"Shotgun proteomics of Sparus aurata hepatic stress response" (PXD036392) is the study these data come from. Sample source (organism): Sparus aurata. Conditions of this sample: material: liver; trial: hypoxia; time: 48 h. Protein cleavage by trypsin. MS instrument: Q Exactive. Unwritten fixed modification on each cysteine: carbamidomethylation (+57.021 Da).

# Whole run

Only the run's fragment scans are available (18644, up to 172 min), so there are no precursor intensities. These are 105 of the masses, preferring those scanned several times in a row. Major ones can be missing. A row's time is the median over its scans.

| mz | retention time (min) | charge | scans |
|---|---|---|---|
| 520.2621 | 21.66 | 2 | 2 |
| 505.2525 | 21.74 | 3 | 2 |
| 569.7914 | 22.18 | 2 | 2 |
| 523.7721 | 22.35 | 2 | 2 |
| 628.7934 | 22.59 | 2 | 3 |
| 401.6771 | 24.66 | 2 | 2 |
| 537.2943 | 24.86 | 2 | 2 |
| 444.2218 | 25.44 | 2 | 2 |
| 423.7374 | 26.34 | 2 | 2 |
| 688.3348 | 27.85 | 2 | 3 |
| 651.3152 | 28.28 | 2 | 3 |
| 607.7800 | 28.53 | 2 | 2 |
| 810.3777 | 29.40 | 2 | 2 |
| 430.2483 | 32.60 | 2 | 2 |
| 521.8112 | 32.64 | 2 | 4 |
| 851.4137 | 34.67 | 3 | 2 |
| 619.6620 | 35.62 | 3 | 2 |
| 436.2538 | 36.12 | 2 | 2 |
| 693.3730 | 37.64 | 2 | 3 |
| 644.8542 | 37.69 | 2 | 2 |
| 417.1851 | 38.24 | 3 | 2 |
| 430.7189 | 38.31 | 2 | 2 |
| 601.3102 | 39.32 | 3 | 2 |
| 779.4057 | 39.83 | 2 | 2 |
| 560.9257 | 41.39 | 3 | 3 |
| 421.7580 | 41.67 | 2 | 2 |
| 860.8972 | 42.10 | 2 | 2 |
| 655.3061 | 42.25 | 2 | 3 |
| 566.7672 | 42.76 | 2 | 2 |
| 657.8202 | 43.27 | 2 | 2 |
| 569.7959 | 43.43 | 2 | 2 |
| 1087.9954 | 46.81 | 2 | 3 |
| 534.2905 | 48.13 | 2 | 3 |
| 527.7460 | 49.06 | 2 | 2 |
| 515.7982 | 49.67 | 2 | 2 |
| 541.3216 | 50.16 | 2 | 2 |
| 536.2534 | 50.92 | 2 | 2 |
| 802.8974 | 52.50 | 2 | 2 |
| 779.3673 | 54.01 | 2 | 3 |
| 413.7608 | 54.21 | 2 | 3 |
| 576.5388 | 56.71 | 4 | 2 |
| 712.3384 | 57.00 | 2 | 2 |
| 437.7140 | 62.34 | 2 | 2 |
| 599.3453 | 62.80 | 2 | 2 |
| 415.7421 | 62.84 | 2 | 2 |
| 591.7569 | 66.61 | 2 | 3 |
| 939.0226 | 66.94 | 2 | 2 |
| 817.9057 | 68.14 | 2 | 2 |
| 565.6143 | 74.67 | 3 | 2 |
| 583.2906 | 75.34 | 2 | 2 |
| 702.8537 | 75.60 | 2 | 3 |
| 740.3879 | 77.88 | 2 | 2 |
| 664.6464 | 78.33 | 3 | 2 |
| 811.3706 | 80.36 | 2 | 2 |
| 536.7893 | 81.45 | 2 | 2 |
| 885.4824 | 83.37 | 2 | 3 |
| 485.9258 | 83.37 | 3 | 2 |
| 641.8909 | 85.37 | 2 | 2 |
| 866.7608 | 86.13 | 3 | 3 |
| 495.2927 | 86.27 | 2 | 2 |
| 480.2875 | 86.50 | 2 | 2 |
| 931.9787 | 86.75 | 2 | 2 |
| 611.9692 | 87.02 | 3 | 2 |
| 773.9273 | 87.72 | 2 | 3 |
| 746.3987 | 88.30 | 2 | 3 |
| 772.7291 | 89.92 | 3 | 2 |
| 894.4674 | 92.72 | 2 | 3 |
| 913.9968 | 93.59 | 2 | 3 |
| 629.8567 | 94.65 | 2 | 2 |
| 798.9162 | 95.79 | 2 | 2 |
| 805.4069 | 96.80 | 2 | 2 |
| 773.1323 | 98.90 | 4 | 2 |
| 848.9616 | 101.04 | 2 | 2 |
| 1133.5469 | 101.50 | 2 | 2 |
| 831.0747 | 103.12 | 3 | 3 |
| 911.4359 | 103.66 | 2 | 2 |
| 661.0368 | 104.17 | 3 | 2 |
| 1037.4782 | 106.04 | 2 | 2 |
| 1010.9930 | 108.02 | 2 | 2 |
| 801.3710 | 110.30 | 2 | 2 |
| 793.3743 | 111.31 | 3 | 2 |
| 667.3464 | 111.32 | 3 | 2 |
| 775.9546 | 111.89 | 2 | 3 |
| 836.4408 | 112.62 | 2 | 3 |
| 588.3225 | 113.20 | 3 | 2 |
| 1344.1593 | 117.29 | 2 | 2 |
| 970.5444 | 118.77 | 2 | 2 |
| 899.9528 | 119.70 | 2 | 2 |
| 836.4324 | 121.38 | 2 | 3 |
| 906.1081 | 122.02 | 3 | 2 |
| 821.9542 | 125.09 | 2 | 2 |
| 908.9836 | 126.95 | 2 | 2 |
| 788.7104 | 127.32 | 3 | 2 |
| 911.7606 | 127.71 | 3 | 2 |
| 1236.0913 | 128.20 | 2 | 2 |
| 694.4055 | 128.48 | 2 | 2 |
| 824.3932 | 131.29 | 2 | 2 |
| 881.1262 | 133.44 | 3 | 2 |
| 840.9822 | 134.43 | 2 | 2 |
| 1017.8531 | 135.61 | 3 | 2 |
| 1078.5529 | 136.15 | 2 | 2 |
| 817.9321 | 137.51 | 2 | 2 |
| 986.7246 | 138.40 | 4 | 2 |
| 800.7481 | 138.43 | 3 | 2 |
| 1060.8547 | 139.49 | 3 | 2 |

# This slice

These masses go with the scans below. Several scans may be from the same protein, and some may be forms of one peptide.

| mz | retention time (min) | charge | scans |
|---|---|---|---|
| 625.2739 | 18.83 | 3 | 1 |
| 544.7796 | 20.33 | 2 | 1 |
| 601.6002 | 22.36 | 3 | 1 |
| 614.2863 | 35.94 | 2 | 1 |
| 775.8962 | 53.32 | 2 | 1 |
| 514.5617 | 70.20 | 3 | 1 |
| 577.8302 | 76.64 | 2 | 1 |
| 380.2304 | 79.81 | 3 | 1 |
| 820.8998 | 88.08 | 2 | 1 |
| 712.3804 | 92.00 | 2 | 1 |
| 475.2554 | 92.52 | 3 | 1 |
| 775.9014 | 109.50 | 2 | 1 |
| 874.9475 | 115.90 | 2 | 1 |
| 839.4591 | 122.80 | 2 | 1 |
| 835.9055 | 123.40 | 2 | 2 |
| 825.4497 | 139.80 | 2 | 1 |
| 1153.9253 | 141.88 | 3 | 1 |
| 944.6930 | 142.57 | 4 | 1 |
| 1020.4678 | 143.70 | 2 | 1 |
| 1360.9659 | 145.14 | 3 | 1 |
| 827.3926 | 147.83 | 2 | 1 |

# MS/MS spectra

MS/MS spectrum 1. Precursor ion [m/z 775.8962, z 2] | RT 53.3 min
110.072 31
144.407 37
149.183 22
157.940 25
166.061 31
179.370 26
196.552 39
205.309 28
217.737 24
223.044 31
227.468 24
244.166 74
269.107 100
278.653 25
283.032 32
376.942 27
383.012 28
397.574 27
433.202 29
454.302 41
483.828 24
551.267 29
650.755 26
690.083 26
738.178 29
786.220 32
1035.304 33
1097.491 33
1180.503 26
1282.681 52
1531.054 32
Fragment annotation:
m/z 244.166: y2
m/z 454.302: y4
m/z 1282.681: y14
m/z 269.107: b2
m/z 1097.491: b12
m/z 110.072: imm. H
Interpretation: MHGGGPTVTAGMPLPK 0.60

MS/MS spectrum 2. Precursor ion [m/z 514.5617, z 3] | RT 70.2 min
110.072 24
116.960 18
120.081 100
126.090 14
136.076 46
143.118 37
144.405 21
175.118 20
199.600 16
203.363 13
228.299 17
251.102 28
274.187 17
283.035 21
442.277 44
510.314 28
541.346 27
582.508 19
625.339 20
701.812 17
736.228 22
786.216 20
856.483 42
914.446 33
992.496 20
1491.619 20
Fragment annotation:
m/z 175.118: y1
m/z 274.187: y2
m/z 510.314: y4
m/z 625.339: y5
m/z 914.446: y8
m/z 110.072: imm. H
m/z 120.081: imm. F
m/z 136.076: imm. Y
Interpretation: DSFDYGTMDHVVR 0.90

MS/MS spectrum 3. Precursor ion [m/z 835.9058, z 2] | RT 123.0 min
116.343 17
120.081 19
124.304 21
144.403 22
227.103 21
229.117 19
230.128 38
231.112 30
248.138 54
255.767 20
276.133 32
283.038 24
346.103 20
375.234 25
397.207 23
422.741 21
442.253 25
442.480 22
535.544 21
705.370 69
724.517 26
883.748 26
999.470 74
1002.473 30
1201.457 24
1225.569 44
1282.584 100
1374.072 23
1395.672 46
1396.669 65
Fragment annotation:
m/z 375.234: y3
m/z 705.370: y7
m/z 999.470: y9
m/z 1225.569: y11
m/z 1282.584: y12
m/z 1395.672: y13
m/z 276.133: b2
m/z 248.138: a2
m/z 227.103: int. PE
m/z 397.207: int. LGPE
m/z 120.081: imm. F
m/z 1396.669: y13 iso1
Interpretation: QFLGPEYMGAMASLR 0.90

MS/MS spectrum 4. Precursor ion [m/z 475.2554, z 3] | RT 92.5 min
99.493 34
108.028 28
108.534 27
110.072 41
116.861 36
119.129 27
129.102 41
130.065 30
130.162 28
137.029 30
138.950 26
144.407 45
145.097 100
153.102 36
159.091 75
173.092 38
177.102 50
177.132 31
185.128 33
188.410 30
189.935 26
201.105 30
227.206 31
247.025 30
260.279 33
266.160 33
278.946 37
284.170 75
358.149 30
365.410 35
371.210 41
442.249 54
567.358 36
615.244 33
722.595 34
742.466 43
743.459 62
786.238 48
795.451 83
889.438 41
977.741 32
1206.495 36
Fragment annotation:
m/z 284.170: y2
m/z 567.358: y5
m/z 795.451: y7
m/z 173.092: b2
m/z 129.102: y1-H2O
m/z 266.160: y2-H2O
m/z 145.097: a2
m/z 358.149: int. GWN
m/z 110.072: imm. H
m/z 159.091: imm. W
Interpretation: TAGWNVPMGLIHK 0.90

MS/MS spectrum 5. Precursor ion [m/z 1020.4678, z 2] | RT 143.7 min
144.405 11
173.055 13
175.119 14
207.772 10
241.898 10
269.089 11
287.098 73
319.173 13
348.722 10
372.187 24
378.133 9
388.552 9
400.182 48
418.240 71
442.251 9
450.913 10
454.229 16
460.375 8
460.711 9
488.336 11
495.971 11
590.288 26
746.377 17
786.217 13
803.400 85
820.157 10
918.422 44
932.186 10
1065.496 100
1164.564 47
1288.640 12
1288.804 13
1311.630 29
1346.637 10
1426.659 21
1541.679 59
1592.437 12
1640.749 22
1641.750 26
Fragment annotation:
m/z 175.119: y1
m/z 319.173: y3
m/z 418.240: y4
m/z 590.288: y6
m/z 746.377: y8
m/z 803.400: y9
m/z 918.422: y10
m/z 1065.496: y11
m/z 1164.564: y12
m/z 1311.630: y13
m/z 1426.659: y14
m/z 1541.679: y15
m/z 1640.749: y16
m/z 173.055: b2
m/z 287.098: b3
m/z 400.182: b4
m/z 269.089: b3-H2O
m/z 372.187: a4
m/z 1641.750: y16 iso1
Interpretation: DGNLVDDFVFDGGVGDVGSR 0.99

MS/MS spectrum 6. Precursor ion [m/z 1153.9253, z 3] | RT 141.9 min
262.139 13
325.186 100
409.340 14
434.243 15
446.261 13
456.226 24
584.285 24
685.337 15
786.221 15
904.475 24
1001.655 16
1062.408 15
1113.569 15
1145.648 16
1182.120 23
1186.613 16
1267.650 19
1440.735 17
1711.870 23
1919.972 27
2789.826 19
Fragment annotation:
m/z 262.139: y2
m/z 446.261: y4
m/z 904.475: y9
m/z 1711.870: y17
m/z 1919.972: y19
m/z 325.186: b3
m/z 456.226: b4
m/z 584.285: b5
m/z 685.337: b6
Interpretation: PNLMQTLEGNPVFVHAGPFANIAHGNSSILADK 0.90

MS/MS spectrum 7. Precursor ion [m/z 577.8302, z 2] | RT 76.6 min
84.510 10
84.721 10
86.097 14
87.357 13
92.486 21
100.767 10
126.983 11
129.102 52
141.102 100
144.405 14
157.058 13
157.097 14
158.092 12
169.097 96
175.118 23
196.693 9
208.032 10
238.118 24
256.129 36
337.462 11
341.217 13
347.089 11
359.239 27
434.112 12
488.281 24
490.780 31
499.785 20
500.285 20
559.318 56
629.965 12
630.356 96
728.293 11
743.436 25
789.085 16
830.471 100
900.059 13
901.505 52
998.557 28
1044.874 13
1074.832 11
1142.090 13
Fragment annotation:
m/z 175.118: y1
m/z 359.239: y3
m/z 488.281: y4
m/z 559.318: y5
m/z 630.356: y6
m/z 743.436: y7
m/z 830.471: y8
m/z 901.505: y9
m/z 998.557: y10
m/z 499.785: y10++
m/z 157.097: b2
m/z 158.092: y1-NH3
m/z 490.780: y10-H2O++
m/z 129.102: a2
m/z 141.102: int. PA-CO
m/z 169.097: int. PA
m/z 238.118: int. PAS-H2O
m/z 256.129: int. PAS
m/z 86.097: imm. L/I
m/z 500.285: y10++ iso1
Interpretation: GVPASLAAEALR 0.99

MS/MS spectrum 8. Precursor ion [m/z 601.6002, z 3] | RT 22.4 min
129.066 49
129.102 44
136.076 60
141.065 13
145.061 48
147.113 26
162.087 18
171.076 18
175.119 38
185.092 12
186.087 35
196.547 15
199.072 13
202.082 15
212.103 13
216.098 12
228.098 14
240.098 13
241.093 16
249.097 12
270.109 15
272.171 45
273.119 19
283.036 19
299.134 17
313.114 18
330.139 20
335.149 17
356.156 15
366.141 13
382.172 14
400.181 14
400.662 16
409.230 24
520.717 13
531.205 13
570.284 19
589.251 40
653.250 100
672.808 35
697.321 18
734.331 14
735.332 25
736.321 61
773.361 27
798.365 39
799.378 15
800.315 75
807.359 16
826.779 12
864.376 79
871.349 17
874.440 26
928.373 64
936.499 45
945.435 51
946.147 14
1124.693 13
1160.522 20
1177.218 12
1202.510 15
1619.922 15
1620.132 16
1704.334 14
Fragment annotation:
m/z 175.119: y1
m/z 272.171: y2
m/z 409.230: y3
m/z 697.321: y5
m/z 798.365: y6
m/z 945.435: y7
m/z 1160.522: y9
m/z 672.808: y11++
m/z 129.066: b2
m/z 186.087: b3
m/z 330.139: b5
m/z 202.082: int. GGS
m/z 400.181: int. PSSQ
Interpretation: AGGGSEPSSQFTCQHPR 0.99

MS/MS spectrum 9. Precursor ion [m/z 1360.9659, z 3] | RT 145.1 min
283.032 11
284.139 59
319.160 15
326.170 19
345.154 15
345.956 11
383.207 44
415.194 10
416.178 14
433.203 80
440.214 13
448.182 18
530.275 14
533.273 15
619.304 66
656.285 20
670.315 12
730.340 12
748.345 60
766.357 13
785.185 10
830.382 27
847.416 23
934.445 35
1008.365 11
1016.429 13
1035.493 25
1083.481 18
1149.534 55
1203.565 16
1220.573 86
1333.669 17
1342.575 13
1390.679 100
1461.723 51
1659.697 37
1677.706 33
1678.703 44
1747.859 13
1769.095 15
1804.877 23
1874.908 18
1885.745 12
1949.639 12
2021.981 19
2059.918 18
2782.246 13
Fragment annotation:
m/z 319.160: y3
m/z 433.203: y4
m/z 619.304: y6
m/z 748.345: y7
m/z 847.416: y8
m/z 934.445: y9
m/z 1035.493: y10
m/z 1149.534: y11
m/z 1220.573: y12
m/z 1333.669: y13
m/z 1390.679: y14
m/z 1461.723: y15
m/z 1874.908: y20
m/z 2021.981: y21
m/z 345.154: b3
m/z 670.315: b6
m/z 1677.706: b15
m/z 2059.918: b18
m/z 415.194: y4-H2O
m/z 416.178: y4-NH3
m/z 730.340: y7-H2O
m/z 830.382: y8-NH3
m/z 766.357: b7-H2O
m/z 1083.481: b10-H2O
m/z 1342.575: b12-H2O
m/z 1659.697: b15-H2O
m/z 284.139: int. PW
m/z 326.170: int. PEV
m/z 383.207: int. PWV
m/z 440.214: int. PEVN
m/z 448.182: int. MQTS
m/z 530.275: int. PWVF
m/z 656.285: int. PEVNTD
m/z 1678.703: b15 iso1
Interpretation: WGTPEVNTDTMQTSEPWVFAGGDIAGLANTSVESVNDGK 0.90

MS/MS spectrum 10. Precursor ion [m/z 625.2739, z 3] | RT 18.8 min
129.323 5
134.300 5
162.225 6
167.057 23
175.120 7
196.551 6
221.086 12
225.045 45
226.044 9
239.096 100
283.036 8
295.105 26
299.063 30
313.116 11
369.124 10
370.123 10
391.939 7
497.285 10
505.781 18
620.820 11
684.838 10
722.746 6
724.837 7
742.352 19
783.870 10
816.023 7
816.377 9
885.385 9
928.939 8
Fragment annotation:
m/z 175.120: y1
m/z 497.285: y4
m/z 505.781: y8++
m/z 684.838: y11++
m/z 742.352: y12++
Interpretation: NEM[Oxidation]DENDQTQRPPQR 0.90

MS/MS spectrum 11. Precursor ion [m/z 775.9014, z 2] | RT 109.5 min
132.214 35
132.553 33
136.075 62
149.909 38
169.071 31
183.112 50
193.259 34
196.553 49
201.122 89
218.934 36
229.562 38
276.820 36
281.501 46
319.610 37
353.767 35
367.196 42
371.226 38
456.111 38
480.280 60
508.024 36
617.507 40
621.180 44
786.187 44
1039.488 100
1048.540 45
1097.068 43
Fragment annotation:
m/z 367.196: y3
m/z 480.280: y4
m/z 1039.488: y9
m/z 201.122: a2
m/z 371.226: int. GLLS
m/z 136.075: imm. Y
Interpretation: EVGLLSDEVELYGK 0.60

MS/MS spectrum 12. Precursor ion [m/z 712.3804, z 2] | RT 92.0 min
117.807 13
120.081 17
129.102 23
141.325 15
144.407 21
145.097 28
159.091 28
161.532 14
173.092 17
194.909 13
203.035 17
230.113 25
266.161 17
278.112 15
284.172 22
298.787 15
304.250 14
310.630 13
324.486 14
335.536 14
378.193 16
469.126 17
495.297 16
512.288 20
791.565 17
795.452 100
The same neutral mass as scan 4, at another charge. The peaks in common include that scan's b2, y2 and y7.
Fragment annotation:
m/z 284.172: y2
m/z 795.452: y7
m/z 173.092: b2
m/z 230.113: b3
m/z 129.102: y1-H2O
m/z 266.161: y2-H2O
m/z 145.097: a2
m/z 512.288: int. PMGLI
m/z 159.091: imm. W
Interpretation: TAGWNVPMGLIHK 0.90

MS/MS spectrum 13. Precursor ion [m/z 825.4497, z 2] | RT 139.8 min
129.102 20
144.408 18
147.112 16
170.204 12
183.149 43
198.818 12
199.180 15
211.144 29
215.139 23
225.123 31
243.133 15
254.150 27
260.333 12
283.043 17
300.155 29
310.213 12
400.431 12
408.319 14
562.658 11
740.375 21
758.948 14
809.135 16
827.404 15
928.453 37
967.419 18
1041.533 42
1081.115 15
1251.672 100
Fragment annotation:
m/z 740.375: y6
m/z 827.404: y7
m/z 928.453: y8
m/z 1041.533: y9
m/z 1251.672: y11
m/z 243.133: b2
m/z 300.155: b3
m/z 225.123: b2-H2O
m/z 215.139: a2
m/z 183.149: int. PI-CO
m/z 211.144: int. PI
m/z 254.150: int. GVP
m/z 310.213: int. VPI
Interpretation: ELGVPIITSPSFFSR 0.99

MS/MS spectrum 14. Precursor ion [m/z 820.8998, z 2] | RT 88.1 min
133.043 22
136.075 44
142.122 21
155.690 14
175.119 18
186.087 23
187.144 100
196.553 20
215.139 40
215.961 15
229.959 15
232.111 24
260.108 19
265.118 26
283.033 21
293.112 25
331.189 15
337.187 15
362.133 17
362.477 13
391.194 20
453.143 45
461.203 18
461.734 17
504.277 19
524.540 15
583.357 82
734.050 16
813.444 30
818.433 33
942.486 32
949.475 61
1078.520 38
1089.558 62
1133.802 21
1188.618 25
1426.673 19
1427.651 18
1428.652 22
Fragment annotation:
m/z 175.119: y1
m/z 391.194: y3
m/z 504.277: y4
m/z 818.433: y7
m/z 949.475: y8
m/z 1078.520: y9
m/z 1426.673: y12
m/z 215.139: b2
m/z 187.144: a2
m/z 136.075: imm. Y
Interpretation: TIANYEMNTVLSER 0.99

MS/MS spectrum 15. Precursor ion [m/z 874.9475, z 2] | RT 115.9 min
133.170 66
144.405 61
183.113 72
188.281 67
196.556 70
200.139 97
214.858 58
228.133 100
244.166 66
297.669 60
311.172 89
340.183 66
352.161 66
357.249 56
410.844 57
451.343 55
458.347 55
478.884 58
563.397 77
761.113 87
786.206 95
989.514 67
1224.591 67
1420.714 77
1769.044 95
Fragment annotation:
m/z 357.249: y3
m/z 1224.591: y12
m/z 1420.714: y14
m/z 228.133: b2
m/z 311.172: b3-H2O
m/z 200.139: a2
Interpretation: QVTPVSAASMSAFDPLK 0.90

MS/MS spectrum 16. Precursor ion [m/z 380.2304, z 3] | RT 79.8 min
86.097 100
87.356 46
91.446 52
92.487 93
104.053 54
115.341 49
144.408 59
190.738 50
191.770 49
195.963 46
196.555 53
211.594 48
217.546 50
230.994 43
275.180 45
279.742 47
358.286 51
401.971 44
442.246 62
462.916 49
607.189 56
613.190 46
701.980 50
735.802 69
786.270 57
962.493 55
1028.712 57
Fragment annotation:
m/z 442.246: b4
m/z 86.097: imm. L/I
Interpretation: GDLRRVGPLR 0.30

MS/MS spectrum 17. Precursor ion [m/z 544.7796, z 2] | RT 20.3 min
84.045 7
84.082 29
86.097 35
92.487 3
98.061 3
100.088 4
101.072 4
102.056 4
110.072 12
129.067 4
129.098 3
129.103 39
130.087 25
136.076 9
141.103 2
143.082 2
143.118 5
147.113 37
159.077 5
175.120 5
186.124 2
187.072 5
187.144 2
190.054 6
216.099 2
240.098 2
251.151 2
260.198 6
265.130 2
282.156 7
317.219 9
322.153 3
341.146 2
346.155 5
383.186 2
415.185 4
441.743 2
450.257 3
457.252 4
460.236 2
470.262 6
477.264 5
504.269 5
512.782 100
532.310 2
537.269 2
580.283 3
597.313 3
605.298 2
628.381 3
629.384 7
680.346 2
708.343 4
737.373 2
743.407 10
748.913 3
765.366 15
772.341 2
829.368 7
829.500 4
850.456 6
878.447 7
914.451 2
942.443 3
Fragment annotation:
m/z 147.113: y1
m/z 260.198: y2
m/z 317.219: y3
m/z 532.310: y5
m/z 743.407: y7
m/z 450.257: y8++
m/z 190.054: b1
m/z 346.155: b2
m/z 772.341: b6
m/z 829.368: b7
m/z 415.185: b7++
m/z 942.443: b8
m/z 129.103: y1-H2O
m/z 130.087: y1-NH3
m/z 441.743: y8-NH3++
m/z 282.156: b2-CH4SO
m/z 580.283: b5-CH4SO
m/z 708.343: b6-CH4SO
m/z 765.366: b7-CH4SO
m/z 878.447: b8-CH4SO
m/z 914.451: a8
m/z 512.782: precursor-CH4SO++
m/z 84.045: imm. Q-NH3
m/z 84.082: imm. K-NH3
m/z 86.097: imm. L/I
m/z 101.072: imm. Q
Interpretation: [Acetyl]-M[Oxidation]RPNSQGLK 0.99

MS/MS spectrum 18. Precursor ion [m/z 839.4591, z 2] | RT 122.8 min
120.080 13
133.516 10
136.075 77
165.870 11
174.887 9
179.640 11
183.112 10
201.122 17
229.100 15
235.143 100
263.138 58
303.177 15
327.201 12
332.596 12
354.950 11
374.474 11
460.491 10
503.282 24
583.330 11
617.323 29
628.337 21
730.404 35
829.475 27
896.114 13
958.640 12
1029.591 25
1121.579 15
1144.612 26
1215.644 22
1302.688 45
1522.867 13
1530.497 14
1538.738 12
Fragment annotation:
m/z 503.282: y4
m/z 617.323: y5
m/z 730.404: y6
m/z 829.475: y7
m/z 1029.591: y9
m/z 1144.612: y10
m/z 1215.644: y11
m/z 1302.688: y12
m/z 263.138: b2
m/z 235.143: a2
m/z 183.112: int. LS-H2O
m/z 201.122: int. LS
m/z 327.201: int. VLN
m/z 136.075: imm. Y
Interpretation: VYLSADSLVLNLQDK 0.99

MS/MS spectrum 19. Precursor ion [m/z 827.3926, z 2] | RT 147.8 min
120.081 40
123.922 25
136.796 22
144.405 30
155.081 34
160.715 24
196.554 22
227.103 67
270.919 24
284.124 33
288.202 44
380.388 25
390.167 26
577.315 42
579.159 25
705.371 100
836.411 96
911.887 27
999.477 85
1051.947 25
Fragment annotation:
m/z 288.202: y2
m/z 577.315: y5
m/z 705.371: y7
m/z 836.411: y8
m/z 999.477: y9
m/z 155.081: int. GP
m/z 227.103: int. PE
m/z 284.124: int. GPE
m/z 390.167: int. PEY
m/z 120.081: imm. F
Interpretation: [Gln->pyro-Glu]-QFLGPEYMGAMASLR 0.90

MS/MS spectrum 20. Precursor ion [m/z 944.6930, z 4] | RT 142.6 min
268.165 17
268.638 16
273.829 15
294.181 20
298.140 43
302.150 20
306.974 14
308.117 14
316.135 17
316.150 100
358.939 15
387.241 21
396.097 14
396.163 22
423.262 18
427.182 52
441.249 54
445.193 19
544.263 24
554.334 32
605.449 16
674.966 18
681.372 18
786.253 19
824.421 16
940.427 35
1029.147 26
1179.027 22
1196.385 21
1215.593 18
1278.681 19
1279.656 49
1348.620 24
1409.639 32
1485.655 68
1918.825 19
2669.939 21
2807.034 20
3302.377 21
Fragment annotation:
m/z 294.181: y2
m/z 441.249: y3
m/z 554.334: y4
m/z 1485.655: y12
m/z 1409.639: y24++
m/z 1029.147: y27+++
m/z 316.150: b3
m/z 445.193: b4
m/z 544.263: b5
m/z 298.140: b3-H2O
m/z 427.182: b4-H2O
m/z 940.427: precursor-NH3++++
m/z 268.165: int. PGI
m/z 302.150: int. FPG
Interpretation: DISEVFPGIPDHLDAAVECPKPECDEDSVIFFK 0.90

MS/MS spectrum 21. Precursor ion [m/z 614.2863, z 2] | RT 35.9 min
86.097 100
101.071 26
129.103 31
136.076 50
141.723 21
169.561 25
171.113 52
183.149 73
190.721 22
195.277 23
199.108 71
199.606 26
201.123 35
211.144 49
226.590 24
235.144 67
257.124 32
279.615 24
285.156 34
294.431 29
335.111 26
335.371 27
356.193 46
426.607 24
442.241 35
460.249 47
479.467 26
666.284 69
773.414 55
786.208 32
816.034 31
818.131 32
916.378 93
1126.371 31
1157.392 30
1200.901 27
Fragment annotation:
m/z 666.284: y5
m/z 916.378: y7
m/z 199.108: b2
m/z 171.113: a2
m/z 86.097: imm. L/I
m/z 136.076: imm. Y
Interpretation: TPLSYTCETR 0.90

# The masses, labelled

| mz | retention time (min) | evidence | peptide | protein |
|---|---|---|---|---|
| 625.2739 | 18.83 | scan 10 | NEM[Oxidation]DENDQTQRPPQR | YBX2 |
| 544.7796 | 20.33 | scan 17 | [Acetyl]-M[Oxidation]RPNSQGLK | TM7SF2 |
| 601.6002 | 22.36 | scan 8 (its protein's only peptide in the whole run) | AGGGSEPSSQFTCQHPR | tbce (rests on one peptide) |
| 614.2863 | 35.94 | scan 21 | TPLSYTCETR | Complement C3-like (A0A671YCL8) |
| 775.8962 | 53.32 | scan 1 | MHGGGPTVTAGMPLPK (uncertain) | MTHFD1, if the peptide is right |
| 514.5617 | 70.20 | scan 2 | DSFDYGTMDHVVR | NNT |
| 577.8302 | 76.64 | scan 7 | GVPASLAAEALR | DDAH1 |
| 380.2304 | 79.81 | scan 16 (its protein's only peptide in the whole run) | GDLRRVGPLR (only a guess) | si:ch211-220i18.4, if the peptide is right (rests on one peptide) |
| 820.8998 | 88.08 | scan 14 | TIANYEMNTVLSER | Complement C3-like (A0A671YCL8) |
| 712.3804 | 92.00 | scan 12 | TAGWNVPMGLIHK | Serotransferrin (F2YLA1) |
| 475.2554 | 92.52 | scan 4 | TAGWNVPMGLIHK | Serotransferrin (F2YLA1) |
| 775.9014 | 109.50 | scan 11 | EVGLLSDEVELYGK (uncertain) | MTHFD1, if the peptide is right |
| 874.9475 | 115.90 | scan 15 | QVTPVSAASMSAFDPLK | TFG |
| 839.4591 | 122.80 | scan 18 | VYLSADSLVLNLQDK | PHB2 |
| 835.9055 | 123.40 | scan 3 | QFLGPEYMGAMASLR | Serotransferrin (F2YLA1) |
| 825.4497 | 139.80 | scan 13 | ELGVPIITSPSFFSR | STXBP3 |
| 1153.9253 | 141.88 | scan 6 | PNLMQTLEGNPVFVHAGPFANIAHGNSSILADK | MTHFD1 |
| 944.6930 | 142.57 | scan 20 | DISEVFPGIPDHLDAAVECPKPECDEDSVIFFK | hpxa |
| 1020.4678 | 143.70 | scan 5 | DGNLVDDFVFDGGVGDVGSR | L2HGDH |
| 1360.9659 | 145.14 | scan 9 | WGTPEVNTDTMQTSEPWVFAGGDIAGLANTSVESVNDGK | DPYD |
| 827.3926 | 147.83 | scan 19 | [Gln->pyro-Glu]-QFLGPEYMGAMASLR | Serotransferrin (F2YLA1) |

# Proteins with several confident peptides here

- Scans 3, 4, 12 and 19: 2 peptides of Serotransferrin (Tf, F2YLA1). These scans cover residues 459-471 and 655-669 of its 691 residues.
- Scans 14 and 21: 2 peptides of Complement C3-like (LOC115576905, A0A671YCL8). These scans cover residues 692-701 and 1416-1429 of its 1658 residues.